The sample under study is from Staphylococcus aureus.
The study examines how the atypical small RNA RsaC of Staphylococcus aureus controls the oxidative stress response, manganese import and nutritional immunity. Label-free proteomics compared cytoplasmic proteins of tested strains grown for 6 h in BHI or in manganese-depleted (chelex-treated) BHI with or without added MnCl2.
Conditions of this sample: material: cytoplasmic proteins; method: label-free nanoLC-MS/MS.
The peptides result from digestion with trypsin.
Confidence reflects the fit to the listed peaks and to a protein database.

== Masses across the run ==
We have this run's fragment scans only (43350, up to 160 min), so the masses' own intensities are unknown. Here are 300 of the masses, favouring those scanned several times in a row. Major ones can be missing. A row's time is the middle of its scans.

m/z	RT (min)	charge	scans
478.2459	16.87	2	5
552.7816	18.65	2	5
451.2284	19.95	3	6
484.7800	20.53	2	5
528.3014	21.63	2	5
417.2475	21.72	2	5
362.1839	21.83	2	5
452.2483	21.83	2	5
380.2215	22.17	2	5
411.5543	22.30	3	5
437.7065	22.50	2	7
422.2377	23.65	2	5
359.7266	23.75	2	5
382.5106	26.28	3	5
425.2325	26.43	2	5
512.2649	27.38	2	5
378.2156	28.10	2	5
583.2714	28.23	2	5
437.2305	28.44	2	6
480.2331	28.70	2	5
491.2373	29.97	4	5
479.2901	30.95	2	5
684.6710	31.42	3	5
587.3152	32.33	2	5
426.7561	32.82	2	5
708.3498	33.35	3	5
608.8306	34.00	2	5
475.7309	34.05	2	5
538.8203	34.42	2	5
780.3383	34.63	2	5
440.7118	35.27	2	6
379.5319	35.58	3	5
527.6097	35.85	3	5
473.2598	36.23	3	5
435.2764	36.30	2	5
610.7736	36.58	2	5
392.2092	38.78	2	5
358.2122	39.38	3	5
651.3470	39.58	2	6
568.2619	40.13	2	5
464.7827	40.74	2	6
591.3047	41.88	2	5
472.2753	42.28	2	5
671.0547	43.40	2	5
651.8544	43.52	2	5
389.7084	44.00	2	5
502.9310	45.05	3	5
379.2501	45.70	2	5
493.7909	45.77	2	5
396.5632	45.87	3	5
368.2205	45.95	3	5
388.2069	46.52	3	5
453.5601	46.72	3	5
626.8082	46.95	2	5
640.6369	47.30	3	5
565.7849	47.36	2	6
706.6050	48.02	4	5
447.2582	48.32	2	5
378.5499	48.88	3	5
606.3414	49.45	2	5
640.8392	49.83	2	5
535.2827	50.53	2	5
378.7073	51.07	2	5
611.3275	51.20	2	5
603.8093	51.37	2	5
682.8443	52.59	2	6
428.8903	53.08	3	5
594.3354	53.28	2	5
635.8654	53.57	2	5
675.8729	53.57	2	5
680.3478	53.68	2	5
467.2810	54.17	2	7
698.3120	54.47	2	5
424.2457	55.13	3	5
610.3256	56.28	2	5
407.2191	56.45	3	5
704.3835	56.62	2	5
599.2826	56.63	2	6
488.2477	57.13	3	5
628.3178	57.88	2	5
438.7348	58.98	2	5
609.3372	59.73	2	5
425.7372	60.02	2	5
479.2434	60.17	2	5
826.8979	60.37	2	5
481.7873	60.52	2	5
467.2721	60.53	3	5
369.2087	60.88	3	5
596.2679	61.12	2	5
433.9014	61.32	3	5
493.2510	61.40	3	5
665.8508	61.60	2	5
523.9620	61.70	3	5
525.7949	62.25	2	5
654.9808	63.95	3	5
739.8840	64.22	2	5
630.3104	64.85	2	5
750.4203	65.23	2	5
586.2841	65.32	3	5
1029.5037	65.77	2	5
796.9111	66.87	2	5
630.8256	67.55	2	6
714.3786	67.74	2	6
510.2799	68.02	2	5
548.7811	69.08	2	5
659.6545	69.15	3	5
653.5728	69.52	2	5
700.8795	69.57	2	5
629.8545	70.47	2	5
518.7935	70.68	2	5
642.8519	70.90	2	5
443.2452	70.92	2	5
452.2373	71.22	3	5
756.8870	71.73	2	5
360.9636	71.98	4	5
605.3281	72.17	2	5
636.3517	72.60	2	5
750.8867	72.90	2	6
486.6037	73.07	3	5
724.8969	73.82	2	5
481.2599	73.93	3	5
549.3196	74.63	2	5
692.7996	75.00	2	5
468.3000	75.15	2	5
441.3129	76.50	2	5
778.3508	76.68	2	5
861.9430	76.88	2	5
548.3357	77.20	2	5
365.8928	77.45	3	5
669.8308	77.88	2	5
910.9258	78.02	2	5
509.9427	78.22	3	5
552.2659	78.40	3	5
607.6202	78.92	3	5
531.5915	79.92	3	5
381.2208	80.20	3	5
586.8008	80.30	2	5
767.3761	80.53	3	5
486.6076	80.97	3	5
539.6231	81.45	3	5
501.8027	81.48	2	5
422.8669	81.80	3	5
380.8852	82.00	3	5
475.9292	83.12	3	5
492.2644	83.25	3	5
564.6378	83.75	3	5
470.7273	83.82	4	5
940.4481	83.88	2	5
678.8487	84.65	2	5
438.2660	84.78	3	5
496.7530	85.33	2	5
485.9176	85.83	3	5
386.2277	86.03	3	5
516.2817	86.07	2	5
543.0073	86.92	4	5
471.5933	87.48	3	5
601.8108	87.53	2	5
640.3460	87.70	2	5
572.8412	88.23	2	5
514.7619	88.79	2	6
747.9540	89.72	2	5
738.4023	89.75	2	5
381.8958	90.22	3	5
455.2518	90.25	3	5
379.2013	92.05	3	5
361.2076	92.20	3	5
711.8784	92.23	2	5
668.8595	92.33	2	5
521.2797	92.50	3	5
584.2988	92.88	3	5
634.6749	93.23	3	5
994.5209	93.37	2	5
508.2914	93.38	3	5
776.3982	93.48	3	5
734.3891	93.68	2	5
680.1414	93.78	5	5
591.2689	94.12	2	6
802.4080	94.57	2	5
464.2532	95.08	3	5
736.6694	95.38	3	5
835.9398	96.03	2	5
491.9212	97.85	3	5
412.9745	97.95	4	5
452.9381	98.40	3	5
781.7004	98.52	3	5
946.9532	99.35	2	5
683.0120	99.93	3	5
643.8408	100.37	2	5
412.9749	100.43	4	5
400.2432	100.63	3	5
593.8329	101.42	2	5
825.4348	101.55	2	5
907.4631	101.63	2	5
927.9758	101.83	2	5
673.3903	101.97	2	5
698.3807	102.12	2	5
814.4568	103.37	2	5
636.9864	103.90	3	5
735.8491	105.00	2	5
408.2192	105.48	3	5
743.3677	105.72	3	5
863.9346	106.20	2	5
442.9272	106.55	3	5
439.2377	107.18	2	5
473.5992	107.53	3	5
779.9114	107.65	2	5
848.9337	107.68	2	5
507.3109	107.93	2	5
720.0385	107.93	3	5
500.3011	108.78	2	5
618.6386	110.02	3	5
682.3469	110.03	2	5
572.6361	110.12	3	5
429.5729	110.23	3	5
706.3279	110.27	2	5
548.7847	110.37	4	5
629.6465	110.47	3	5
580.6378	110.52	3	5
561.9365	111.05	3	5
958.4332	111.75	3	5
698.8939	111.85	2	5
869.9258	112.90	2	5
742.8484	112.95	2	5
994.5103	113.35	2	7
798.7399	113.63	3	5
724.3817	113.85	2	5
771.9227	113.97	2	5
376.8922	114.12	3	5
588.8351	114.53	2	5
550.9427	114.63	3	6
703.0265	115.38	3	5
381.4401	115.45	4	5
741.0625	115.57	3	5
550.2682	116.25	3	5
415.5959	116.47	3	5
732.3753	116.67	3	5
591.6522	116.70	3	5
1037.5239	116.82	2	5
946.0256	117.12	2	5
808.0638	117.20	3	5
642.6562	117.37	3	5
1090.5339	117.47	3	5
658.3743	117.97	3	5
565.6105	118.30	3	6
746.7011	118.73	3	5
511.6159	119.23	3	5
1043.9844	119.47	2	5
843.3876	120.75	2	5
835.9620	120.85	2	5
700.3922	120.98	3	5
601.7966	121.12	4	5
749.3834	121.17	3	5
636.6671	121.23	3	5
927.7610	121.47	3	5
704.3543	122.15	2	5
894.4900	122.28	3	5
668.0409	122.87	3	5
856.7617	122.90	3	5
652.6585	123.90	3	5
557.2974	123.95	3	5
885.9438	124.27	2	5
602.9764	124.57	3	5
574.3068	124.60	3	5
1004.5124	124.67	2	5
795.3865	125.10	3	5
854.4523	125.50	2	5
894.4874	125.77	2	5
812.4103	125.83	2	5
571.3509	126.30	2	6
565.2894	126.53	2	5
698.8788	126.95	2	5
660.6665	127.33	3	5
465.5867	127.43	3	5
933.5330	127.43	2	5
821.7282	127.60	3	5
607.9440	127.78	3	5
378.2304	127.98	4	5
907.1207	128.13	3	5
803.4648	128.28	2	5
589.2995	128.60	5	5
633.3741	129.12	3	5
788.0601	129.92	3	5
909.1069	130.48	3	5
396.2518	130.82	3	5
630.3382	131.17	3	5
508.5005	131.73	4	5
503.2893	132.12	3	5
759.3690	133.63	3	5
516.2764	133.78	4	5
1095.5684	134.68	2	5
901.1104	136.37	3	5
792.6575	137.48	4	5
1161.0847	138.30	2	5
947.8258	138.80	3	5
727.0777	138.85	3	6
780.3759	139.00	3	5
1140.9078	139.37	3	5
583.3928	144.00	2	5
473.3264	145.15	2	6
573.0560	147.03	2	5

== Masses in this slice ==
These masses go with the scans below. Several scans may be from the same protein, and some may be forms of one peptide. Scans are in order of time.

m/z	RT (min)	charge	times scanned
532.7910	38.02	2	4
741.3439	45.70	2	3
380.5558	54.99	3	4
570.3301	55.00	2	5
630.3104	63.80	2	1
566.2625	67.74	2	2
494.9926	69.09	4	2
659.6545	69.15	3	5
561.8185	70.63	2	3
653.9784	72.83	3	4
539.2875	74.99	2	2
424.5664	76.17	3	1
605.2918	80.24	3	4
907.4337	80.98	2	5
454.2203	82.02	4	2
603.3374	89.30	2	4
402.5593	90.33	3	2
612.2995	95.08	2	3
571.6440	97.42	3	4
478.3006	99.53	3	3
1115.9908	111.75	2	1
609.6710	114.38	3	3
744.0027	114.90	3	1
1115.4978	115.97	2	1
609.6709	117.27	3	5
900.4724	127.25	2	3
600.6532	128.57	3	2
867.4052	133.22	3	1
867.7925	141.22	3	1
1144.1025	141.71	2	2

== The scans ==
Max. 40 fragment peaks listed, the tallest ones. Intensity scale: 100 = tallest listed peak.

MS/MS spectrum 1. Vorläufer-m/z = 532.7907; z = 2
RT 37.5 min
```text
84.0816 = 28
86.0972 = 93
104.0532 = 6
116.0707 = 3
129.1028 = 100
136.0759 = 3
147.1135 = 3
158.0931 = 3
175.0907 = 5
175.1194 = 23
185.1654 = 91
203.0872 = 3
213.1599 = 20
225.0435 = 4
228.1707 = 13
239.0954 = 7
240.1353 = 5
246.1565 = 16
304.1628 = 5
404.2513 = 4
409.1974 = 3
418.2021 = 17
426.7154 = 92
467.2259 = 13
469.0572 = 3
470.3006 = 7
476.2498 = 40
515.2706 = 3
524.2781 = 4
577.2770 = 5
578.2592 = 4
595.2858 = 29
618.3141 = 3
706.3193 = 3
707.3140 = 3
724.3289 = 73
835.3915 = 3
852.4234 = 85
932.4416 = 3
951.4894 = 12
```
Putative peptide: IVKEQYER (0.99)
Labelled peaks:
mz,ion
86.0972,immonium L/I
426.7154,y(6)^2+
185.1654,a(2)
852.4234,y(6)
724.3289,y(5)
476.2498,y(7)^2+
595.2858,y(4)
84.0816,immonium K-17
175.1194,y(1)
213.1599,b(2)
418.2021,y(6)-17^2+
467.2259,y(3)
228.1707,VK internal
951.4894,y(7)
470.3006,b(4)
304.1628,y(2)
577.2770,y(4)-18
524.2781,precursor-17^2+
578.2592,y(4)-17
835.3915,y(6)-17
706.3193,y(5)-18
136.0759,immonium Y
158.0931,y(1)-17

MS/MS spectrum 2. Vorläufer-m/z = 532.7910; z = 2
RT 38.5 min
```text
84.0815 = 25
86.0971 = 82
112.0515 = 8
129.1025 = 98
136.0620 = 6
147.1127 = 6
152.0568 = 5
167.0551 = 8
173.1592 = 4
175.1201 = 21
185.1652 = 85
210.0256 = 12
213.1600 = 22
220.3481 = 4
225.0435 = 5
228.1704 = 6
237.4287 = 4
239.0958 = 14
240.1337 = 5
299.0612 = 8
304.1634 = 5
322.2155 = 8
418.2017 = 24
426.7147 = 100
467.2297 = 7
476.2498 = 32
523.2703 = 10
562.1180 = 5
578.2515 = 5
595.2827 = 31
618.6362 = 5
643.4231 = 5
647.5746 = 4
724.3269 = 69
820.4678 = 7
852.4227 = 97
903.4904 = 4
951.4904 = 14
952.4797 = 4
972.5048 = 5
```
Same precursor as scan 1. Recurring here: scan 1's y(2), y(3), y(4), y(5), y(6), y(6)^2+, y(7) and y(7)^2+.
Putative peptide: IVKEQYER (0.99)
Labelled peaks:
mz,ion
426.7147,y(6)^2+
852.4227,y(6)
185.1652,a(2)
86.0971,immonium L/I
724.3269,y(5)
476.2498,y(7)^2+
595.2827,y(4)
84.0815,immonium K-17
418.2017,y(6)-17^2+
213.1600,b(2)
175.1201,y(1)
951.4904,y(7)
467.2297,y(3)
228.1704,VK internal
304.1634,y(2)

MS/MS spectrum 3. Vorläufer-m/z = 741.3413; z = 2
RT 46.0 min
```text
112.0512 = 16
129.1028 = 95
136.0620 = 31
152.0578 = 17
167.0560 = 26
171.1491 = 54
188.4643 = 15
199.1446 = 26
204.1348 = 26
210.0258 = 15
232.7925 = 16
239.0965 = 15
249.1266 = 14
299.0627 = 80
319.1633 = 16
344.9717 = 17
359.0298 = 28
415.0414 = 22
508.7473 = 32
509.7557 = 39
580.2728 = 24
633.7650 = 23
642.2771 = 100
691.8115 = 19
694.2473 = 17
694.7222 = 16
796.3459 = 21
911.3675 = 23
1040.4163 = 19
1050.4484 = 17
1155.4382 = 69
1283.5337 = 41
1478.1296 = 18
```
Putative peptide: VVKDEDSEFNDGK (0.99)
Labelled peaks:
mz,ion
642.2771,y(11)^2+
129.1028,y(1)-18
1155.4382,y(10)
171.1491,a(2)
1283.5337,y(11)
199.1446,b(2)
204.1348,y(2)
580.2728,y(5)
911.3675,y(8)
633.7650,y(11)-17^2+
796.3459,y(7)
691.8115,y(12)^2+
1040.4163,y(9)
319.1633,y(3)

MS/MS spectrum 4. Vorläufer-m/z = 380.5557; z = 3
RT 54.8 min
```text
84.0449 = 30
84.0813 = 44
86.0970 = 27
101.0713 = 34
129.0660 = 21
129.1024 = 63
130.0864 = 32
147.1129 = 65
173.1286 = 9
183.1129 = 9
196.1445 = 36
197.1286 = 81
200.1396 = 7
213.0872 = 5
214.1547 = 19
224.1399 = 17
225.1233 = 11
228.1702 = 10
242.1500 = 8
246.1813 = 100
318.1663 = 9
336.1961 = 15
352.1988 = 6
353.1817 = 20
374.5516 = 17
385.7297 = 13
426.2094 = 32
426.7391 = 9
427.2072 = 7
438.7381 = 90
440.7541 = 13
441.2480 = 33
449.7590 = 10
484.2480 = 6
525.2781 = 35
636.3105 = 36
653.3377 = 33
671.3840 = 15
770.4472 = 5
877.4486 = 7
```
Putative peptide: QIQVGRPDVK (0.99)
Labelled peaks:
mz,ion
246.1813,y(2)
438.7381,b(8)-18^2+
147.1129,y(1)
129.1024,y(1)-18
84.0813,immonium K-17
101.0713,a(1)
441.2480,y(8)-17^2+
130.0864,y(1)-17
426.2094,GRPD internal
84.0449,immonium Q-17
86.0970,immonium L/I
353.1817,b(3)-17
214.1547,a(2)
224.1399,b(2)-18
374.5516,precursor-18^3+
336.1961,y(6)^2+
671.3840,y(6)
440.7541,y(8)-18^2+
385.7297,y(7)^2+
225.1233,b(2)-17
228.1702,y(2)-18
449.7590,y(8)^2+
242.1500,b(2)
877.4486,b(8)-17
352.1988,b(3)-18
770.4472,y(7)
213.0872,PD internal

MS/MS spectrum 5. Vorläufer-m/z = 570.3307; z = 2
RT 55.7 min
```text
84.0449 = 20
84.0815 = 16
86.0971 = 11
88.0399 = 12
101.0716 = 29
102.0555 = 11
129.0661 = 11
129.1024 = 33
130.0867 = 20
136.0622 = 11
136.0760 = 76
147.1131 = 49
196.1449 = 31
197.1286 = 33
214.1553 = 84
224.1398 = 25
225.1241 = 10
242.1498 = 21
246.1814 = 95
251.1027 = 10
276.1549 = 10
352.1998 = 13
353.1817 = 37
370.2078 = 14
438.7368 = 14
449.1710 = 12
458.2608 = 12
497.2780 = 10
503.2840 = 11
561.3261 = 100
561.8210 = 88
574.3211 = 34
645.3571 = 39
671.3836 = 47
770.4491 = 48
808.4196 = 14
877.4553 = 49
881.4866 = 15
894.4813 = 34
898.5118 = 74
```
The same neutral mass as scan 4, at another charge. Shared peaks include scan 4's b(2), y(1), y(2), y(6) and y(7).
Putative peptide: QIQVGRPDVK (0.99)
Labelled peaks:
mz,ion
561.3261,precursor-18^2+
246.1814,y(2)
561.8210,precursor-17^2+
214.1553,a(2)
898.5118,y(8)
147.1131,y(1)
877.4553,b(8)-17
770.4491,y(7)
671.3836,y(6)
353.1817,b(3)-17
894.4813,b(8)
129.1024,y(1)-18
101.0716,a(1)
224.1398,b(2)-18
242.1498,b(2)
84.0449,immonium Q-17
130.0867,y(1)-17
84.0815,immonium K-17
881.4866,y(8)-17
438.7368,b(8)-18^2+
370.2078,b(3)
352.1998,b(3)-18
458.2608,y(4)
88.0399,immonium D
86.0971,immonium L/I
497.2780,b(9)^2+
225.1241,b(2)-17
Likely interfering peptide: ESDYAANIEK, charge 2, m/z 570.26; its peaks: y(2) 276.1549, y(4) 503.2840, y(5) 574.3211, y(6) 645.3571, y(7) 808.4196

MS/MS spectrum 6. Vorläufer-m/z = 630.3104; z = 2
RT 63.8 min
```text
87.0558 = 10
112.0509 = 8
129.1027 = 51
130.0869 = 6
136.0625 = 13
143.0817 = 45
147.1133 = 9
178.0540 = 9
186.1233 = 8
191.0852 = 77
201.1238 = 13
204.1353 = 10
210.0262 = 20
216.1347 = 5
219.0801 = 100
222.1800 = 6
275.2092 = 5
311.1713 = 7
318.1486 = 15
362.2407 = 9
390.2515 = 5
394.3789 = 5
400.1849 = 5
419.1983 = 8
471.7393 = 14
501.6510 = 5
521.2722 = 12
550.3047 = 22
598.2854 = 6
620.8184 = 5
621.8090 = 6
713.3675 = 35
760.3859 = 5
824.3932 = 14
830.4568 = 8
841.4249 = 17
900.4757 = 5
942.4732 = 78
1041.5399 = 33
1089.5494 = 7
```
Putative peptide: SMVTQYGMSKK (0.99)
Labelled peaks:
mz,ion
219.0801,b(2)
942.4732,y(8)
191.0852,a(2)
129.1027,y(1)-18
713.3675,y(6)
1041.5399,y(9)
550.3047,y(5)
841.4249,y(7)
318.1486,b(3)
824.3932,y(7)-17
471.7393,y(8)^2+
201.1238,VT internal
521.2722,y(9)^2+
362.2407,y(3)
147.1133,y(1)
419.1983,b(4)
130.0869,y(1)-17
216.1347,SK internal
275.2092,y(2)

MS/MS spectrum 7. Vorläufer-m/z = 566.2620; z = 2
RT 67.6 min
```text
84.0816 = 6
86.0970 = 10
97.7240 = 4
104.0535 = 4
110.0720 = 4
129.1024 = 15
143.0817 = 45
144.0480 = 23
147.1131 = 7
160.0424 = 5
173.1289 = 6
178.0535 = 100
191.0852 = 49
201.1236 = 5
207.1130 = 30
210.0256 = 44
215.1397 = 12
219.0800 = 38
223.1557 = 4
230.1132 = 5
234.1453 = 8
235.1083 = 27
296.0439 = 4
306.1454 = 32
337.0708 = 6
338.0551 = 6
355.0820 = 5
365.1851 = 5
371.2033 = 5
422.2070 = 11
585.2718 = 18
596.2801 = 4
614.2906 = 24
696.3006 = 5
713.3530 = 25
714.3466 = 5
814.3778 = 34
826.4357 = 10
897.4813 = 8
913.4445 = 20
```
Compared with scan 6, the neutral mass is about 128.10 Da lighter. Recurring here: that scan's b(2) and y(1). Shifted by that mass: that scan's y(3) to 234.1453 (y(2) here), y(5) to 422.2070 (y(4) here), y(6) to 585.2718 (y(5) here), y(8) to 814.3778 (y(7) here), y(9) to 913.4445 (y(8) here).
Putative peptide: SMVTQYGMSK (0.99)
Labelled peaks:
mz,ion
191.0852,a(2)
219.0800,b(2)
814.3778,y(7)
913.4445,y(8)
585.2718,y(5)
129.1024,y(1)-18
422.2070,y(4)
234.1453,y(2)
147.1131,y(1)
84.0816,immonium K-17
365.1851,y(3)
696.3006,y(6)-17
104.0535,immonium M
Likely interfering peptide: SFALVGGEHSK, charge 2, m/z 566.29; its peaks: b(2) 235.1083, b(3) 306.1454, y(3) 371.2033, y(6) 614.2906, y(9) 897.4813

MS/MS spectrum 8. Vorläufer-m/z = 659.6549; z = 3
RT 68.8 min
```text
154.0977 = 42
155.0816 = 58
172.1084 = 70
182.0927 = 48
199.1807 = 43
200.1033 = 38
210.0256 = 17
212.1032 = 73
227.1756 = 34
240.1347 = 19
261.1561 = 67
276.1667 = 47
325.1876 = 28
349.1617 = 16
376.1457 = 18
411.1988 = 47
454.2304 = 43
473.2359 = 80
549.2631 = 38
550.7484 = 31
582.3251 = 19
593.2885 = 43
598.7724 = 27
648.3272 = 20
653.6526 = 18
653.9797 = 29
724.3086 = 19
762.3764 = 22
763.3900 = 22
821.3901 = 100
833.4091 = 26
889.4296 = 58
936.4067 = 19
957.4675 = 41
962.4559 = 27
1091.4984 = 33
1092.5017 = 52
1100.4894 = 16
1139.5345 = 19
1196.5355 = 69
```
Putative peptide: QAPNIEKPYDPNHPDNK (0.90)
Labelled peaks:
mz,ion
821.3901,y(7)
473.2359,y(4)
212.1032,PN internal
172.1084,a(2)
1196.5355,y(10)
261.1561,y(2)
889.4296,y(15)^2+
182.0927,b(2)-18
411.1988,b(4)
454.2304,PNIE internal
593.2885,y(15)^3+
200.1033,b(2)
653.9797,precursor-17^3+
325.1876,PNI internal
598.7724,y(10)^2+
582.3251,PNIEK internal
1139.5345,b(10)-17
724.3086,PYDPNH internal
653.6526,precursor-18^3+
349.1617,PNH internal

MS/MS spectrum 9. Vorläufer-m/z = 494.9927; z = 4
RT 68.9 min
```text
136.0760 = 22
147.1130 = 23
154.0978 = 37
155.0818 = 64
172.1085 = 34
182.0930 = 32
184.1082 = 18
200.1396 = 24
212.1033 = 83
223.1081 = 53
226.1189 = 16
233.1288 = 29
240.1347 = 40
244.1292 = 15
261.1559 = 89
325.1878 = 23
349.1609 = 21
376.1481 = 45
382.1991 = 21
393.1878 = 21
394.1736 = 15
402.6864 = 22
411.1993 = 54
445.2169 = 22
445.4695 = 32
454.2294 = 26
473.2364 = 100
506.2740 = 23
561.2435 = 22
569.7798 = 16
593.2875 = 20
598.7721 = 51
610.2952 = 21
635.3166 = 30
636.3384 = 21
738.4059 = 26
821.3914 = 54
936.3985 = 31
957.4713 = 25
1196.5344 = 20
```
The same neutral mass as scan 8, in a different charge state and at about the same time. Recurring here: scan 8's b(4), y(2), y(4), y(7), y(10), y(10)^2+ and y(15)^3+.
Putative peptide: QAPNIEKPYDPNHPDNK (0.99)
Labelled peaks:
mz,ion
473.2364,y(4)
261.1559,y(2)
212.1033,PN internal
821.3914,y(7)
411.1993,b(4)
598.7721,y(10)^2+
376.1481,PYD internal
172.1085,a(2)
182.0930,b(2)-18
445.4695,y(15)^4+ 13C
635.3166,b(6)-18
454.2294,PNIE internal
325.1878,PNI internal
147.1130,y(1)
506.2740,b(5)-18
445.2169,y(15)^4+
402.6864,y(7)-17^2+
136.0760,immonium Y
561.2435,PNHPD internal
610.2952,y(5)
393.1878,b(4)-18
349.1609,PNH internal
593.2875,y(15)^3+
1196.5344,y(10)
184.1082,PN-28 internal
569.7798,b(10)-18^2+
394.1736,b(4)-17
244.1292,y(2)-17

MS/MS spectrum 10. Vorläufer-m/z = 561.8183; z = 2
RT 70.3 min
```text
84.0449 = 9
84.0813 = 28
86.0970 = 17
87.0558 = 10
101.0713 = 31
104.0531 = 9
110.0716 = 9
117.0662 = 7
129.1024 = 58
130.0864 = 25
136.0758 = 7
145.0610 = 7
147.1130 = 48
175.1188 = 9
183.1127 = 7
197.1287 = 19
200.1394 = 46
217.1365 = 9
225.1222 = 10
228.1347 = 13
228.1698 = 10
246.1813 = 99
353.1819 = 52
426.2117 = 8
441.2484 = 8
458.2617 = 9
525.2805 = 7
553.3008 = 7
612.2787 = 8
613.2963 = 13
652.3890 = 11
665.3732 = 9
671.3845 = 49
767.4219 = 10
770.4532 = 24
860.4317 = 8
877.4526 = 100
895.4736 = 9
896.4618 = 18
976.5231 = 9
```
Relative to scan 4, the neutral mass is about 17.02 Da lighter. Recurring here: that scan's y(1), y(2), y(6) and y(7). Shifted by that mass: scan 4's b(2) to 225.1222.
Putative peptide: [Gln->pyro-Glu]-QIQVGRPDVK (0.99)
Labelled peaks:
mz,ion
877.4526,b(8)
246.1813,y(2)
129.1024,y(1)-18
353.1819,b(3)
671.3845,y(6)
147.1130,y(1)
200.1394,QV-28 internal
101.0713,immonium Q
84.0813,immonium K-17
130.0864,y(1)-17
770.4532,y(7)
197.1287,a(2)
86.0970,immonium L/I
228.1347,QV internal
225.1222,b(2)
228.1698,y(2)-18
665.3732,b(6)
84.0449,a(1)
976.5231,b(9)
458.2617,y(4)
441.2484,y(8)-17^2+
426.2117,GRPD internal
860.4317,b(8)-17
553.3008,precursor-17^2+

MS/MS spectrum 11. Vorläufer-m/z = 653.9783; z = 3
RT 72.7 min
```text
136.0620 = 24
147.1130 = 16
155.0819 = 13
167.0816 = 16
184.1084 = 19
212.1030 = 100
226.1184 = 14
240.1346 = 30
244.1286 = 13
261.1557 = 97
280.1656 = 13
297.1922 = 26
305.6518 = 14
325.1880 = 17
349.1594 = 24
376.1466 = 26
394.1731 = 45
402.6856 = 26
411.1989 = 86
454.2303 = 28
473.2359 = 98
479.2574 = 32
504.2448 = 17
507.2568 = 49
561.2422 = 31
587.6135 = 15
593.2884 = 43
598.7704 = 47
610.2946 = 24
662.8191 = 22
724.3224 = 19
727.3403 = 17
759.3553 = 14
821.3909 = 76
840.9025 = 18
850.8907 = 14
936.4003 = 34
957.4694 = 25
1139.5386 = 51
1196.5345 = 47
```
Relative to scan 9, this peptide measures about 17.03 Da lighter. Recurring here: that scan's y(1), y(2), y(4), y(5), y(7), y(10), y(10)^2+ and y(15)^3+. Shifted by that mass: that scan's b(4) to 394.1731.
Putative peptide: [Gln->pyro-Glu]-QAPNIEKPYDPNHPDNK (0.99)
Labelled peaks:
mz,ion
212.1030,PN internal
473.2359,y(4)
261.1557,y(2)
411.1989,y(7)^2+
821.3909,y(7)
1139.5386,b(10)
507.2568,b(5)
1196.5345,y(10)
598.7704,y(10)^2+
394.1731,b(4)
593.2884,y(15)^3+
561.2422,PNHPD internal
454.2303,PNIE internal
402.6856,y(7)-17^2+
610.2946,y(5)
349.1594,PNH internal
662.8191,y(11)^2+
184.1084,PN-28 internal
840.9025,y(14)^2+
504.2448,b(9)-17^2+
325.1880,PNI internal
727.3403,y(12)^2+
147.1130,y(1)
305.6518,y(5)^2+
244.1286,y(2)-17
155.0819,a(2)

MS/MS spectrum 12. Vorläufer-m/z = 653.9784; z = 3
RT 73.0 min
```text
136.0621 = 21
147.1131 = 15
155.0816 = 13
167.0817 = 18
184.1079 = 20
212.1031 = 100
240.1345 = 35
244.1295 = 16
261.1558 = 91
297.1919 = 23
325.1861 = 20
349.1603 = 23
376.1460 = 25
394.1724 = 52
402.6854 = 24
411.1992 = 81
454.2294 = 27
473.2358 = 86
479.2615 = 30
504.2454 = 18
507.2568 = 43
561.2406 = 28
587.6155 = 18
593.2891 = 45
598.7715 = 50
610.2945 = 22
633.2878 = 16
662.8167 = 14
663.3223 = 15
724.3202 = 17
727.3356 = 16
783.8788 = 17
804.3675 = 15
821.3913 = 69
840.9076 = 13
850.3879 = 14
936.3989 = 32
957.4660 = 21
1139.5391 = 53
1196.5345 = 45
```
The same precursor as scan 11 and at about the same time. Shared peaks include scan 11's y(7), y(7)^2+, y(10), y(10)^2+, y(11)^2+, y(12)^2+, y(14)^2+ and y(15)^3+.
Putative peptide: [Gln->pyro-Glu]-QAPNIEKPYDPNHPDNK (0.99)
Labelled peaks:
mz,ion
212.1031,PN internal
261.1558,y(2)
473.2358,y(4)
411.1992,y(7)^2+
821.3913,y(7)
1139.5391,b(10)
394.1724,b(4)
598.7715,y(10)^2+
1196.5345,y(10)
593.2891,y(15)^3+
507.2568,b(5)
479.2615,a(5)
561.2406,PNHPD internal
454.2294,PNIE internal
402.6854,y(7)-17^2+
349.1603,PNH internal
610.2945,y(5)
184.1079,PN-28 internal
325.1861,PNI internal
504.2454,b(9)-17^2+
783.8788,y(13)^2+
244.1295,y(2)-17
727.3356,y(12)^2+
804.3675,y(7)-17
147.1131,y(1)
663.3223,y(11)^2+ 13C
662.8167,y(11)^2+
850.3879,b(15)^2+
840.9076,y(14)^2+
155.0816,a(2)

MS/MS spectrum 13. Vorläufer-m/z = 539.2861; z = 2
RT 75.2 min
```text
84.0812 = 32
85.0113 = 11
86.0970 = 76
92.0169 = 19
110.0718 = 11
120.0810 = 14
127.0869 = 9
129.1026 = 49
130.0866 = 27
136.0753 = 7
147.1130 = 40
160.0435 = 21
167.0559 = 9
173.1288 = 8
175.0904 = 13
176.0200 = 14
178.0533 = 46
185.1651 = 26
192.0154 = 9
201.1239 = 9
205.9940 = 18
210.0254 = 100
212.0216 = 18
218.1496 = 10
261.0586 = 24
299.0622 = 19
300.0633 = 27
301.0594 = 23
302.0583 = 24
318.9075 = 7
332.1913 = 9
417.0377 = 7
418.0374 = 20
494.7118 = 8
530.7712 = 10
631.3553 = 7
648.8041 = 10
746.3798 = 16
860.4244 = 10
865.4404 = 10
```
Putative peptide: VRDLFDNAK (0.99)
Labelled peaks:
mz,ion
86.0970,immonium L/I
129.1026,y(1)-18
147.1130,y(1)
84.0812,immonium K-17
130.0866,y(1)-17
746.3798,b(6)
120.0810,immonium F
860.4244,b(7)
218.1496,y(2)
530.7712,precursor-17^2+
332.1913,y(3)
201.1239,y(2)-17
631.3553,b(5)

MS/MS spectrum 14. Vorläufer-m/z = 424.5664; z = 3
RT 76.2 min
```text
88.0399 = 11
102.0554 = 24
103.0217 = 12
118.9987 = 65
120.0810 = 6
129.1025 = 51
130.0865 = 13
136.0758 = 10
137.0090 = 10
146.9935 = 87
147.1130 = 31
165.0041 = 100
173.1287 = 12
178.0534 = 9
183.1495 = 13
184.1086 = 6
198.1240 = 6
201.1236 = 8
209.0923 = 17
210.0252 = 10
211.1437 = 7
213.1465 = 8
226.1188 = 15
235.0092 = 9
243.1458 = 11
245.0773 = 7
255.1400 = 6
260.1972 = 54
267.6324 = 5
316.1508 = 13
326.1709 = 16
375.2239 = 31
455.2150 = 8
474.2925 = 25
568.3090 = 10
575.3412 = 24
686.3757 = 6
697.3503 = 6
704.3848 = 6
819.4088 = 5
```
Putative peptide: NKPLDETVDLK (0.99)
Labelled peaks:
mz,ion
260.1972,y(2)
129.1025,y(1)-18
147.1130,y(1)
375.2239,y(3)
474.2925,y(4)
575.3412,y(5)
102.0554,immonium E
326.1709,PLD internal
226.1188,b(2)-17
130.0865,y(1)-17
316.1508,TVD internal
88.0399,immonium D
243.1458,b(2)
568.3090,b(5)
455.2150,PLDE internal
704.3848,y(6)
697.3503,b(6)
686.3757,y(6)-18
819.4088,y(7)

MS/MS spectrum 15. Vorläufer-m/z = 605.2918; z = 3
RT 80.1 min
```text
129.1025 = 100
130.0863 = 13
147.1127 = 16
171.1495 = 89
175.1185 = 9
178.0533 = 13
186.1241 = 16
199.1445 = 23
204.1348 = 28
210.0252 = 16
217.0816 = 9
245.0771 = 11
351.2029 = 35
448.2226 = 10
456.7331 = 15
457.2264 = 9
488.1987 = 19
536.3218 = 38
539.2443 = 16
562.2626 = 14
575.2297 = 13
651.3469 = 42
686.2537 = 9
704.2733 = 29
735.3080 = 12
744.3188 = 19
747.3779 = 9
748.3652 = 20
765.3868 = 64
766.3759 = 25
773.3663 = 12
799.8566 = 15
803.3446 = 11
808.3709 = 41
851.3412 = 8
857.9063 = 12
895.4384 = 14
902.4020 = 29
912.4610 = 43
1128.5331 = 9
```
Compared with scan 3, this peptide measures about 332.19 Da heavier. Shared peaks include that scan's b(2) and y(2). Shifted by that mass, divided by the ion's charge: that scan's y(3) to 651.3469 (y(6) here), y(5) to 912.4610 (y(8) here), y(7) to 1128.5331 (y(10) here), y(11)^2+ to 808.3709 (y(14)^2+ here), y(12)^2+ to 857.9063 (y(15)^2+ here).
Putative peptide: VVKDEDSEFNDGKFGK (0.99)
Labelled peaks:
mz,ion
129.1025,y(1)-18
171.1495,a(2)
765.3868,y(7)
912.4610,y(8)
651.3469,y(6)
808.3709,y(14)^2+
536.3218,y(5)
351.2029,y(3)
902.4020,b(8)
204.1348,y(2)
199.1445,b(2)
748.3652,y(7)-17
488.1987,KDED internal
744.3188,y(13)^2+
539.2443,y(14)^3+
147.1127,y(1)
186.1241,y(2)-18
456.7331,y(8)^2+
799.8566,y(14)-17^2+
895.4384,y(8)-17
130.0863,y(1)-17
735.3080,y(13)-18^2+
773.3663,b(7)
857.9063,y(15)^2+
245.0771,DE internal
448.2226,y(8)-17^2+
747.3779,y(7)-18
217.0816,SE internal
1128.5331,y(10)

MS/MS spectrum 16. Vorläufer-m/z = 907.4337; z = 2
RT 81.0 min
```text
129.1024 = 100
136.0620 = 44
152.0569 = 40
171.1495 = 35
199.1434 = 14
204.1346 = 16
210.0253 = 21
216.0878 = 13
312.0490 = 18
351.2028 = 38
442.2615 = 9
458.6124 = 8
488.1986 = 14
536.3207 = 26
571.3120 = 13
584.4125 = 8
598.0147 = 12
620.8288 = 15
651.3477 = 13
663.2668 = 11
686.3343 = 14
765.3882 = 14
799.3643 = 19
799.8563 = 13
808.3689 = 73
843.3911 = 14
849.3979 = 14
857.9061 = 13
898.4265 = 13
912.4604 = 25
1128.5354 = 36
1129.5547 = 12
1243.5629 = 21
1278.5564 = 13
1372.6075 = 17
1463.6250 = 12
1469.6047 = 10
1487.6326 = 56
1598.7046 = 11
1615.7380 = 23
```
The same neutral mass as scan 15, at another charge. Recurring here: scan 15's y(3), y(5), y(6), y(7), y(8), y(10), y(14)^2+ and y(15)^2+.
Putative peptide: VVKDEDSEFNDGKFGK (0.99)
Labelled peaks:
mz,ion
129.1024,y(1)-18
808.3689,y(14)^2+
1487.6326,y(13)
351.2028,y(3)
1128.5354,y(10)
171.1495,a(2)
536.3207,y(5)
912.4604,y(8)
1615.7380,y(14)
1243.5629,y(11)
799.3643,y(14)-18^2+
1372.6075,y(12)
204.1346,y(2)
765.3882,y(7)
488.1986,KDED internal
199.1434,b(2)
686.3343,b(6)
849.3979,y(15)-17^2+
571.3120,b(5)
651.3477,y(6)
799.8563,y(14)-17^2+
898.4265,precursor-18^2+
1278.5564,b(11)
857.9061,y(15)^2+
1598.7046,y(14)-17
1469.6047,y(13)-18
442.2615,b(4)

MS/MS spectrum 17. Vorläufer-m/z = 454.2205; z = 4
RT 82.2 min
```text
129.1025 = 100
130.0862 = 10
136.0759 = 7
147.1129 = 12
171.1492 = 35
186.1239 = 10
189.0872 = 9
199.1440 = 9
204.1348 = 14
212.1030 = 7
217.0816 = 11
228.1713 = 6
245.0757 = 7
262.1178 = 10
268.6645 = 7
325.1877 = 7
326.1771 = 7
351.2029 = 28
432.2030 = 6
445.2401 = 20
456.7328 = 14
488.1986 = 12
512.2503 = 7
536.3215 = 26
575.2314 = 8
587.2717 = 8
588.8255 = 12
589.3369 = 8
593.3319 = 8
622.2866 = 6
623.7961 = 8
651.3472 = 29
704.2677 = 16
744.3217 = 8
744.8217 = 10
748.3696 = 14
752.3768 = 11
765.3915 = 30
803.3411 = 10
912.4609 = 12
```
The same neutral mass as scan 16, at another charge. Recurring here: scan 16's b(2), y(2), y(3), y(5), y(6), y(7) and y(8).
Putative peptide: VVKDEDSEFNDGKFGK (0.99)
Labelled peaks:
mz,ion
129.1025,y(1)-18
171.1492,a(2)
765.3915,y(7)
651.3472,y(6)
351.2029,y(3)
536.3215,y(5)
748.3696,y(7)-17
204.1348,y(2)
456.7328,y(8)^2+
912.4609,y(8)
488.1986,KDED internal
147.1129,y(1)
217.0816,SE internal
262.1178,FN internal
186.1239,y(2)-18
744.8217,y(13)^2+ 13C
130.0862,y(1)-17
199.1440,b(2)
189.0872,SE-28 internal
744.3217,y(13)^2+
512.2503,y(9)-18^2+
245.0757,DE internal
326.1771,y(6)^2+
268.6645,y(5)^2+
622.2866,y(11)^2+
228.1713,VK internal

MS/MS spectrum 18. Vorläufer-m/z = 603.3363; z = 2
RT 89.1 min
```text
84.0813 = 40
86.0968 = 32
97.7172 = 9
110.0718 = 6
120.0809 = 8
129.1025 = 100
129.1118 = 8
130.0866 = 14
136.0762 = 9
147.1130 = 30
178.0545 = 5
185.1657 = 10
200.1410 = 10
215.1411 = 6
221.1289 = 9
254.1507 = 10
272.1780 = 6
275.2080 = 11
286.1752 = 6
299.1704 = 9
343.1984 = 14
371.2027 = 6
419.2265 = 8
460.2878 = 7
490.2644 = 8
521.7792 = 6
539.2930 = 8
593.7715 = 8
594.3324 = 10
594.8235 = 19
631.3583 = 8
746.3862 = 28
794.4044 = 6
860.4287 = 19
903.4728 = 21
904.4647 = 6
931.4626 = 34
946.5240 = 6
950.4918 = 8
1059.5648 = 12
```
Relative to scan 13, the neutral mass is about 128.10 Da heavier. Shared peaks include that scan's b(5), b(6), b(7) and y(1). Shifted by that mass: that scan's y(3) to 460.2878 (y(4) here).
Putative peptide: VRDLFDNAKK (0.99)
Labelled peaks:
mz,ion
129.1025,y(1)-18
84.0813,immonium K-17
931.4626,b(8)
86.0968,immonium L/I
147.1130,y(1)
746.3862,b(6)
903.4728,a(8)
594.8235,precursor-17^2+
860.4287,b(7)
130.0866,y(1)-17
1059.5648,b(9)
275.2080,y(2)
594.3324,precursor-18^2+
200.1410,AK internal
120.0809,immonium F
631.3583,b(5)
950.4918,y(8)
460.2878,y(4)
371.2027,b(3)

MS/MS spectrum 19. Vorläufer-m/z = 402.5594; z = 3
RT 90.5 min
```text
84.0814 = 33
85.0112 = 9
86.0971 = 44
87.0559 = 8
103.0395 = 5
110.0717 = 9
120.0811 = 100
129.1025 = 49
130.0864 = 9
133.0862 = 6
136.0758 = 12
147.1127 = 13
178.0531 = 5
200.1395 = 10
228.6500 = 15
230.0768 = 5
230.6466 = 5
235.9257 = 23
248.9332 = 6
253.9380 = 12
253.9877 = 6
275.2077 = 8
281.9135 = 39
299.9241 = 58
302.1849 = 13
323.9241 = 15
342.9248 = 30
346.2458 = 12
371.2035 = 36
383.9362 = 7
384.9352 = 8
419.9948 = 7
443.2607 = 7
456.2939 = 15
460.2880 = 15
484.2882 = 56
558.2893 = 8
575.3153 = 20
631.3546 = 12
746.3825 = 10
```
Same neutral mass as scan 18, at another charge. The peaks in common include scan 18's b(3), b(5), b(6), y(1), y(2) and y(4).
Putative peptide: VRDLFDNAKK (0.99)
Labelled peaks:
mz,ion
120.0811,b(2)-17^2+
484.2882,b(4)
129.1025,y(1)-18
86.0971,immonium L/I
371.2035,b(3)
84.0814,immonium K-17
575.3153,y(5)
456.2939,a(4)
460.2880,y(4)
147.1127,y(1)
631.3546,b(5)
346.2458,y(3)
746.3825,b(6)
200.1395,AK internal
130.0864,y(1)-17
558.2893,y(5)-17
87.0559,immonium N
275.2077,y(2)
443.2607,y(4)-17
230.0768,DN internal
230.6466,y(4)^2+

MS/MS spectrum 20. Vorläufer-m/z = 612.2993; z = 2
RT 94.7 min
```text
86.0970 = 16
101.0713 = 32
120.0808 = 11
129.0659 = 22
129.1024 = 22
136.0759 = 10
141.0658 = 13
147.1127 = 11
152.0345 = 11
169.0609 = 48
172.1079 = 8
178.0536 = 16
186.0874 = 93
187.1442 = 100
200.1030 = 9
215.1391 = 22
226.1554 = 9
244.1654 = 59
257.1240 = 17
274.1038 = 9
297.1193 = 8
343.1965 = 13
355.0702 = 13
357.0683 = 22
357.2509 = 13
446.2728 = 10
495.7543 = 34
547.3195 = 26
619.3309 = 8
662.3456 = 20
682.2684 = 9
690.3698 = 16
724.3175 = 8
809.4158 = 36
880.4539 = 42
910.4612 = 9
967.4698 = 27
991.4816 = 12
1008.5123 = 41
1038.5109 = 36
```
Putative peptide: GQAGGYAMMLPK (0.99)
Labelled peaks:
mz,ion
186.0874,b(2)
244.1654,y(2)
169.0609,b(2)-17
1038.5109,y(10)
101.0713,immonium Q
967.4698,y(9)
129.1024,y(1)-18
257.1240,b(3)
690.3698,y(6)
86.0970,immonium L/I
357.2509,y(3)
147.1127,y(1)
136.0759,immonium Y
226.1554,y(2)-18
910.4612,y(8)
619.3309,y(5)
297.1193,b(4)-17

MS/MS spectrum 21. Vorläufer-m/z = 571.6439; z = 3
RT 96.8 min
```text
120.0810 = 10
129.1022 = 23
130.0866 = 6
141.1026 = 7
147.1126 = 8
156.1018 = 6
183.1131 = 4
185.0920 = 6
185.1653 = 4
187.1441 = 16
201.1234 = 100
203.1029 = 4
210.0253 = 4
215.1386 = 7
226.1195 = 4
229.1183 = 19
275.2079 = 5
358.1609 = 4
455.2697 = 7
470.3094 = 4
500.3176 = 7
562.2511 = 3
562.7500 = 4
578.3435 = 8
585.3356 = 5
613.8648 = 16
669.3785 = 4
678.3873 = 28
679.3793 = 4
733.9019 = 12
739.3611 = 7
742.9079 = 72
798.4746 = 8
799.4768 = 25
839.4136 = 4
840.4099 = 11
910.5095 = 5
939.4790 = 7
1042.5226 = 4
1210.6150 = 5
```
Putative peptide: DIEEATDRVIAGPAKK (0.99)
Labelled peaks:
mz,ion
201.1234,a(2)
742.9079,y(14)^2+
678.3873,y(13)^2+
129.1022,y(1)-18
229.1183,b(2)
613.8648,y(12)^2+
733.9019,y(14)-18^2+
147.1126,y(1)
578.3435,y(11)^2+
500.3176,y(5)
130.0866,y(1)-17
275.2079,y(2)
669.3785,y(13)-18^2+
226.1195,AGP internal
358.1609,b(3)
470.3094,y(9)^2+

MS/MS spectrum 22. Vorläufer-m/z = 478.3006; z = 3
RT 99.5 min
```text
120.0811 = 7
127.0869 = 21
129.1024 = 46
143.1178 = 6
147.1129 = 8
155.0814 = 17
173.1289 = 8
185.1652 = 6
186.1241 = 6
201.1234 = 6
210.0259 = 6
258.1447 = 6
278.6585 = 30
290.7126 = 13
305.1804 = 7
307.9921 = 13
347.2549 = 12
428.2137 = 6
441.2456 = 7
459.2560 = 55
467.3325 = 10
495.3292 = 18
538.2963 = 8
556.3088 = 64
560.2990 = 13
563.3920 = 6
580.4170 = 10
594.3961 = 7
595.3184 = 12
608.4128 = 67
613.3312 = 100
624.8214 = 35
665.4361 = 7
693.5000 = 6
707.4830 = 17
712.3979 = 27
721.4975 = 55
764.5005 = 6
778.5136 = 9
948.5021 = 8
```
Putative peptide: IPKGVLLVGPPGTGK (0.99)
Labelled peaks:
mz,ion
613.3312,y(7)
608.4128,b(6)
556.3088,y(6)
721.4975,b(7)
459.2560,y(5)
129.1024,y(1)-18
278.6585,y(6)^2+
712.3979,y(8)
127.0869,GP-28 internal
495.3292,b(5)
155.0814,GP internal
595.3184,y(7)-18
467.3325,a(5)
580.4170,a(6)
147.1129,y(1)
538.2963,y(6)-18
441.2456,y(5)-18
305.1804,y(3)
186.1241,y(2)-18
693.5000,a(7)

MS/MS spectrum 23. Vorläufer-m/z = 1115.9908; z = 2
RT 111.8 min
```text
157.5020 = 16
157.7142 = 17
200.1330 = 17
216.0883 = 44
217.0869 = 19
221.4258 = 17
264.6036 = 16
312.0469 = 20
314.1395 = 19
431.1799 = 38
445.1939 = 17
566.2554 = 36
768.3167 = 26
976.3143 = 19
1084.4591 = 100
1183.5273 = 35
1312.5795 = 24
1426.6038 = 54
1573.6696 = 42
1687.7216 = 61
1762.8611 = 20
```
Putative peptide: VSEDINFNEVSTGASN[Deamidated]DFER (0.90)
Labelled peaks:
mz,ion
1084.4591,y(10)
1687.7216,y(15)
1426.6038,y(13)
1573.6696,y(14)
431.1799,b(4)
566.2554,y(4)
1183.5273,y(11)
768.3167,y(6)
1312.5795,y(12)
445.1939,SEDI internal

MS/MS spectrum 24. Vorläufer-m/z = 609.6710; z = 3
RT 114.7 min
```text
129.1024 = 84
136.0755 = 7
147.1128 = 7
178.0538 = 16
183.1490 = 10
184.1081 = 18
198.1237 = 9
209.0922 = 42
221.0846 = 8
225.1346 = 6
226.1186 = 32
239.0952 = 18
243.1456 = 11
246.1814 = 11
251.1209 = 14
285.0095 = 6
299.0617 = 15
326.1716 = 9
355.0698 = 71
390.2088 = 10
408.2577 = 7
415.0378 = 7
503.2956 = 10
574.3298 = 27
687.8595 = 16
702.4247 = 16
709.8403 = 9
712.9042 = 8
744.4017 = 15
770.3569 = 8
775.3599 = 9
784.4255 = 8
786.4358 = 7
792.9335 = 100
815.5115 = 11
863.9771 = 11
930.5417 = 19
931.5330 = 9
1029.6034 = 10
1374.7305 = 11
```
Compared with scan 14, the neutral mass is about 555.31 Da heavier. The peaks in common include scan 14's b(2). Moved by the same mass: that scan's y(1) to 702.4247 (y(6) here), y(2) to 815.5115 (y(7) here), y(3) to 930.5417 (y(8) here), y(4) to 1029.6034 (y(9) here), y(7) to 1374.7305 (y(12) here).
Putative peptide: NKPLDETVDLKAISQR (0.99)
Labelled peaks:
mz,ion
792.9335,y(14)^2+
226.1186,b(2)-17
574.3298,y(5)
930.5417,y(8)
702.4247,y(6)
687.8595,y(12)^2+
744.4017,y(13)^2+
243.1456,b(2)
1374.7305,y(12)
815.5115,y(7)
390.2088,y(3)
503.2956,y(4)
1029.6034,y(9)
326.1716,PLD internal
784.4255,y(14)-17^2+
408.2577,y(7)^2+
225.1346,b(2)-18

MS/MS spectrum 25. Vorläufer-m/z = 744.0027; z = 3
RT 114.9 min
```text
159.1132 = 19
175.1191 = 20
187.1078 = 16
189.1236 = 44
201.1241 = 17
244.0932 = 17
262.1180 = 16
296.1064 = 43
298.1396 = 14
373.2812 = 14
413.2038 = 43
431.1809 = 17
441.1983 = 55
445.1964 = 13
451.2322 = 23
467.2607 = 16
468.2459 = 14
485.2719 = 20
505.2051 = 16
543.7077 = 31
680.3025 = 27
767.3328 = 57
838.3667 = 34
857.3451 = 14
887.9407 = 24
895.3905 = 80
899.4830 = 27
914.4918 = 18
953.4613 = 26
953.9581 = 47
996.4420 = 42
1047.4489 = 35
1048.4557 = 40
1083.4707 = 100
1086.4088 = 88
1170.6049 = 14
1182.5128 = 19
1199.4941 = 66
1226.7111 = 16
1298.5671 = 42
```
Against scan 23, this peptide measures about 0.98 Da lighter. Shared peaks include that scan's b(4). Moved by the same mass: scan 23's y(6) to 767.3328, y(10) to 1083.4707.
Putative peptide: VSEDINFNEVSTGASNDFER (0.99)
Labelled peaks:
mz,ion
1083.4707,y(10)
895.3905,y(8)
767.3328,y(6)
996.4420,y(9)
1048.4557,b(9)
838.3667,y(7)
680.3025,y(5)
451.2322,y(3)
175.1191,y(1)
159.1132,a(2)
431.1809,b(4)
505.2051,NFNE internal
187.1078,b(2)
298.1396,b(3)-18
445.1964,SEDI internal

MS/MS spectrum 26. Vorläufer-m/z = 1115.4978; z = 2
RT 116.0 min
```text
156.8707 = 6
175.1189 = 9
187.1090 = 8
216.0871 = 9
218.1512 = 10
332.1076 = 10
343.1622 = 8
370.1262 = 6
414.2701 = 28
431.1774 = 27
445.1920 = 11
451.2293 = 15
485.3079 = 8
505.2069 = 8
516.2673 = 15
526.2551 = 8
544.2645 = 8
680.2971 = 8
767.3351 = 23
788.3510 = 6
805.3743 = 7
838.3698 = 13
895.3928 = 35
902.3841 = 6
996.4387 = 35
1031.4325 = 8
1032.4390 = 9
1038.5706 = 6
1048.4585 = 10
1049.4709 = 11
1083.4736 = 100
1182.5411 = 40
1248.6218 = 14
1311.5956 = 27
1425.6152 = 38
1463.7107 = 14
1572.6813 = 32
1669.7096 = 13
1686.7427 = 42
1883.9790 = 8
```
Same neutral mass as scan 25, in a different charge state. The peaks in common include scan 25's y(1), y(3), y(5), y(6), y(7), y(8), y(9) and y(10).
Putative peptide: VSEDINFNEVSTGASNDFER (0.99)
Labelled peaks:
mz,ion
1083.4736,y(10)
1686.7427,y(15)
1182.5411,y(11)
1425.6152,y(13)
895.3928,y(8)
996.4387,y(9)
1572.6813,y(14)
1311.5956,y(12)
431.1774,b(4)
767.3351,y(6)
516.2673,a(5)
451.2293,y(3)
1669.7096,y(15)-17
838.3698,y(7)
445.1920,SEDI internal
1049.4709,b(9) 13C
332.1076,SED internal
1048.4585,b(9)
1032.4390,b(9)-17 13C
175.1189,y(1)
187.1090,b(2)
526.2551,b(5)-18
1031.4325,b(9)-17
505.2069,NFNE internal
680.2971,y(5)
343.1622,DIN internal
544.2645,b(5)
805.3743,b(7)
902.3841,b(8)-17
788.3510,b(7)-17

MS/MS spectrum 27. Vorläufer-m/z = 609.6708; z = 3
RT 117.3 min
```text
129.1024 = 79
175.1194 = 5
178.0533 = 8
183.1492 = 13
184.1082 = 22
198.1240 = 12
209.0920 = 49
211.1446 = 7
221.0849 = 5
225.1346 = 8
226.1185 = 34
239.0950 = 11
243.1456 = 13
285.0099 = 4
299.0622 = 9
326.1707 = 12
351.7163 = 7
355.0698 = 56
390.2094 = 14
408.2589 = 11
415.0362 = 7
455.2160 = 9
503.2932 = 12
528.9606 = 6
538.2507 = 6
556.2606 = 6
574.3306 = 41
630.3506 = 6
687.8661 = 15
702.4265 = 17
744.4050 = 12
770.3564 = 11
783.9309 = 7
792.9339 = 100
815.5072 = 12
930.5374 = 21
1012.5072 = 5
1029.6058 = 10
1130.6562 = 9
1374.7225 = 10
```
Same precursor as scan 24, but 3 min later. Recurring here: that scan's y(7), y(7)^2+, y(8), y(9), y(12), y(12)^2+, y(13)^2+ and y(14)^2+.
Putative peptide: NKPLDETVDLKAISQR (0.99)
Labelled peaks:
mz,ion
792.9339,y(14)^2+
574.3306,y(5)
226.1185,b(2)-17
930.5374,y(8)
702.4265,y(6)
687.8661,y(12)^2+
390.2094,y(3)
183.1492,PL-28 internal
243.1456,b(2)
326.1707,PLD internal
815.5072,y(7)
503.2932,y(4)
744.4050,y(13)^2+
408.2589,y(7)^2+
1374.7225,y(12)
1029.6058,y(9)
455.2160,PLDE internal
1130.6562,y(10)
225.1346,b(2)-18
211.1446,PL internal
783.9309,y(14)-18^2+
351.7163,y(6)^2+
528.9606,y(14)^3+
556.2606,PLDET internal
630.3506,y(11)^2+
175.1194,y(1)

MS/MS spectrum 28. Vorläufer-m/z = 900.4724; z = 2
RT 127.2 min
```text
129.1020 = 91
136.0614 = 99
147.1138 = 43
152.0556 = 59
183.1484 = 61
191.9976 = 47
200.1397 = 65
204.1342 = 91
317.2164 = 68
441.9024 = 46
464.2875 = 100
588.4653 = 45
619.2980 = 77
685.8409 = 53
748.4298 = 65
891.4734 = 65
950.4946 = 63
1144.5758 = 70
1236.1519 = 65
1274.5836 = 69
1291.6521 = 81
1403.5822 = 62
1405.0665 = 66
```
Putative peptide: LGPLQFGHSN[Deamidated]GQVFLGK (0.98)
Labelled peaks:
mz,ion
464.2875,y(4)
204.1342,y(2)
129.1020,y(1)-18
1291.6521,y(12)
619.2980,b(12)^2+
1144.5758,y(11)
317.2164,y(3)
748.4298,y(7)
891.4734,precursor-18^2+
950.4946,y(9)
147.1138,y(1)

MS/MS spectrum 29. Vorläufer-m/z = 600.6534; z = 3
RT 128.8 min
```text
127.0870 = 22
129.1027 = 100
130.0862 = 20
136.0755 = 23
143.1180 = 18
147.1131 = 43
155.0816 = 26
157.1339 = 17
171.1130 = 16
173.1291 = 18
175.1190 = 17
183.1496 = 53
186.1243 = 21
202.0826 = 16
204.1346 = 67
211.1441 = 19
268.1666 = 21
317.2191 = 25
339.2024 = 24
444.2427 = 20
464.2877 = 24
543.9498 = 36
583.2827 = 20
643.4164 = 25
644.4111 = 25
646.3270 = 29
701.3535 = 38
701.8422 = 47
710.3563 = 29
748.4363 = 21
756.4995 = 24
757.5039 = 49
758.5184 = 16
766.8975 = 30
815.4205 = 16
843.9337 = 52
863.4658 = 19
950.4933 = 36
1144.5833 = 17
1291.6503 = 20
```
Same neutral mass as scan 28, in a different charge state. The peaks in common include scan 28's y(1), y(2), y(3), y(4), y(7), y(9), y(11) and y(12).
Putative peptide: LGPLQFGHSN[Deamidated]GQVFLGK (0.99)
Labelled peaks:
mz,ion
129.1027,y(1)-18
204.1346,y(2)
183.1496,PL-28 internal
843.9337,y(16)^2+
701.8422,y(13)-17^2+
147.1131,y(1)
701.3535,y(13)-18^2+
543.9498,y(15)^3+
950.4933,y(9)
766.8975,y(14)^2+
710.3563,y(13)^2+
646.3270,y(12)^2+
155.0816,GP internal
317.2191,y(3)
339.2024,PLQ internal
464.2877,y(4)
127.0870,GP-28 internal
186.1243,y(2)-18
268.1666,b(3)
748.4363,y(7)
130.0862,y(1)-17
1291.6503,y(12)
863.4658,y(8)
211.1441,PL internal
143.1180,a(2)
1144.5833,y(11)
815.4205,y(15)^2+
171.1130,b(2)

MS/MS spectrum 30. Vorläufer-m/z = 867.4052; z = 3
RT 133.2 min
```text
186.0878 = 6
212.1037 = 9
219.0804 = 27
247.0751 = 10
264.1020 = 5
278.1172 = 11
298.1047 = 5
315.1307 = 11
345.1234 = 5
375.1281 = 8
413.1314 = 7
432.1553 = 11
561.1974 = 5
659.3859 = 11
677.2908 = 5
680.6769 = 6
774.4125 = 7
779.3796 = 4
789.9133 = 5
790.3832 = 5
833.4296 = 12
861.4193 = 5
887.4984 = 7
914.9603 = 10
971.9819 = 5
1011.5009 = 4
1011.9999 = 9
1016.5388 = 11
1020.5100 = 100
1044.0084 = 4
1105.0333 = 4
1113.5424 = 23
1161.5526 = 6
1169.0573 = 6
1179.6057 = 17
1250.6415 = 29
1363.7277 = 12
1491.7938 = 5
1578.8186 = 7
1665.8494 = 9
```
Putative peptide: DMQGEPNYSSQIAYEIDKEVQR (0.99)
Labelled peaks:
mz,ion
1020.5100,y(17)^2+
1250.6415,y(10)
219.0804,a(2)
1113.5424,y(19)^2+
1179.6057,y(9)
833.4296,y(14)^2+
1363.7277,y(11)
432.1553,b(4)
659.3859,y(5)
1016.5388,y(8)
315.1307,QGE internal
247.0751,b(2)
914.9603,y(15)^2+
212.1037,PN internal
1665.8494,y(14)
1011.9999,y(17)-17^2+
774.4125,y(6)
887.4984,y(7)
1578.8186,y(13)
1169.0573,y(20)-17^2+
186.0878,QG internal
971.9819,y(16)^2+
561.1974,b(5)
677.2908,PNYSSQ internal
789.9133,y(13)^2+
1491.7938,y(12)
1105.0333,y(19)-17^2+
1011.5009,y(17)-18^2+

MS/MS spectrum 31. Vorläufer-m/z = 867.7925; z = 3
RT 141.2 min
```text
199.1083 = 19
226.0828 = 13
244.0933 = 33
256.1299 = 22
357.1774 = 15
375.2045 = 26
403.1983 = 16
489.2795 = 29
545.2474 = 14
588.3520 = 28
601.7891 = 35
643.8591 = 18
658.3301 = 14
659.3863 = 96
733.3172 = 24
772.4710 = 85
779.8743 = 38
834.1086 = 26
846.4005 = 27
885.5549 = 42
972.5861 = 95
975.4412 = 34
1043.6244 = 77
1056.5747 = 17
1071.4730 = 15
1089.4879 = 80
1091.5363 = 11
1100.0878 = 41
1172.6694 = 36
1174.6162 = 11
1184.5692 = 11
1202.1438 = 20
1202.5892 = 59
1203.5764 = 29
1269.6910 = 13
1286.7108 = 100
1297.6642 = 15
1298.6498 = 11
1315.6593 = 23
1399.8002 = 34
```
Putative peptide: TPGFSGADLENLLNEASLIAVREGK (0.85) or PTGFSGADLENLLNEASLIAVREGK (0.10)
Labelled peaks (top candidate):
mz,ion
1286.7108,y(12)
659.3863,y(6)
972.5861,y(9)
772.4710,y(7)
1089.4879,b(11)
1043.6244,y(10)
885.5549,y(8)
1100.0878,y(21)^2+
1172.6694,y(11)
1399.8002,y(13)
975.4412,b(10)
244.0933,EN internal
489.2795,y(4)
588.3520,y(5)
846.4005,b(9)
834.1086,y(24)^3+
375.2045,a(4)
733.3172,b(8)
1315.6593,b(13)
256.1299,b(3)
1202.1438,y(23)^2+
199.1083,b(2)
643.8591,y(12)^2+
1056.5747,y(20)^2+
403.1983,b(4)
1071.4730,b(11)-18
357.1774,LEN internal
226.0828,EN-18 internal
1269.6910,y(12)-17
1184.5692,b(12)-18

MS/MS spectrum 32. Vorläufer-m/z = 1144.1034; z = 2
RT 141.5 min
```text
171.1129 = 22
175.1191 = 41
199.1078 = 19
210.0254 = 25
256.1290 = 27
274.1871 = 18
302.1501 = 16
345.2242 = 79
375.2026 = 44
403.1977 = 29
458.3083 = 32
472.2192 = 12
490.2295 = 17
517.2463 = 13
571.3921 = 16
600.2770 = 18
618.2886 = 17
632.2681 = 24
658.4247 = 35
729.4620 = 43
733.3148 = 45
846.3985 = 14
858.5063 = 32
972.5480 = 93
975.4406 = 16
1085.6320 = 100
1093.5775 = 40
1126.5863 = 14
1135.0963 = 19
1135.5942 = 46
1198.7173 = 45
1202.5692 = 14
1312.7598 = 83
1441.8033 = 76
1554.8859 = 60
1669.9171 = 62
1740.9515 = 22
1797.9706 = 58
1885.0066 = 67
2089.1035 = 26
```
Relative to scan 31, the neutral mass is about 314.16 Da lighter. The peaks in common include that scan's b(2), b(3), b(4), b(8), b(9) and b(10). Shifted by that mass: that scan's y(4) to 175.1191 (y(1) here), y(5) to 274.1871 (y(2) here), y(6) to 345.2242 (y(3) here), y(7) to 458.3083 (y(4) here), y(8) to 571.3921 (y(5) here).
Putative peptide: TPGFSGADLENLLNEASLIAVR (0.99)
Labelled peaks:
mz,ion
1085.6320,y(10)
972.5480,y(9)
1312.7598,y(12)
345.2242,y(3)
1441.8033,y(13)
1885.0066,y(18)
1669.9171,y(15)
1554.8859,y(14)
1797.9706,y(17)
1135.5942,precursor-17^2+
733.3148,b(8)
1198.7173,y(11)
375.2026,a(4)
729.4620,y(7)
175.1191,y(1)
1093.5775,y(21)^2+
658.4247,y(6)
458.3083,y(4)
858.5063,y(8)
403.1977,b(4)
256.1290,b(3)
2089.1035,y(20)
1740.9515,y(16)
171.1129,a(2)
1135.0963,precursor-18^2+
199.1078,b(2)
274.1871,y(2)
600.2770,b(7)-18
490.2295,b(5)
618.2886,b(7)
571.3921,y(5)
302.1501,PGF internal
975.4406,b(10)
846.3985,b(9)
1202.5692,b(12)
472.2192,b(5)-18

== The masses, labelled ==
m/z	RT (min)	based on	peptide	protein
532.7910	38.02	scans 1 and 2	IVKEQYER	ftsH
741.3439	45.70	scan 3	VVKDEDSEFNDGK	ftsH
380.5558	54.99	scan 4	QIQVGRPDVK	ftsH
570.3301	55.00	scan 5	QIQVGRPDVK	ftsH
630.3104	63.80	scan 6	SMVTQYGMSKK	ftsH
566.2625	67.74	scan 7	SMVTQYGMSK	ftsH
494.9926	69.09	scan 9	QAPNIEKPYDPNHPDNK	ftsH
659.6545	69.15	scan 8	QAPNIEKPYDPNHPDNK	ftsH
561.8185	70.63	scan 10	[Gln->pyro-Glu]-QIQVGRPDVK	ftsH
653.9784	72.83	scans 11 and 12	[Gln->pyro-Glu]-QAPNIEKPYDPNHPDNK	ftsH
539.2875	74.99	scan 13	VRDLFDNAK	ftsH
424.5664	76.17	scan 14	NKPLDETVDLK	ftsH
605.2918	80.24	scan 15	VVKDEDSEFNDGKFGK	ftsH
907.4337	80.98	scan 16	VVKDEDSEFNDGKFGK	ftsH
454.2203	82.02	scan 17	VVKDEDSEFNDGKFGK	ftsH
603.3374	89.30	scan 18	VRDLFDNAKK	ftsH
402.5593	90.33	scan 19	VRDLFDNAKK	ftsH
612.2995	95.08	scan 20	GQAGGYAMMLPK	ftsH
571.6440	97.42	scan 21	DIEEATDRVIAGPAKK	ftsH
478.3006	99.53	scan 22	IPKGVLLVGPPGTGK	ftsH
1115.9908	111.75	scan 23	VSEDINFNEVSTGASN[Deamidated]DFER	ftsH
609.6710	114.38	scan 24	NKPLDETVDLKAISQR	ftsH
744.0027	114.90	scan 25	VSEDINFNEVSTGASNDFER	ftsH
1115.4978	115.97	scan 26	VSEDINFNEVSTGASNDFER	ftsH
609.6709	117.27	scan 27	NKPLDETVDLKAISQR	ftsH
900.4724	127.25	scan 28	LGPLQFGHSN[Deamidated]GQVFLGK	ftsH
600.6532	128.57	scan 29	LGPLQFGHSN[Deamidated]GQVFLGK	ftsH
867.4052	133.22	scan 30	DMQGEPNYSSQIAYEIDKEVQR	ftsH
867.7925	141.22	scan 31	TPGFSGADLENLLNEASLIAVREGK	ftsH
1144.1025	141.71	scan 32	TPGFSGADLENLLNEASLIAVR	ftsH

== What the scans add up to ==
- Scans 1, 2, 3, 4, 5, 6, 7, 8, 9, 10, 11, 12, 13, 14, 15, 16, 17, 18, 19, 20, 21, 22, 23, 24, 25, 26, 27, 28, 29, 30, 31 and 32: 19 peptides of ATP-dependent zinc metalloprotease FtsH (ftsH, A0A0E7WS66). These scans cover residues 197-211, 246-255, 329-338, 350-390, 397-412, 453-464, 487-506, 513-570, 619-634 and 681-697 of its 697 residues.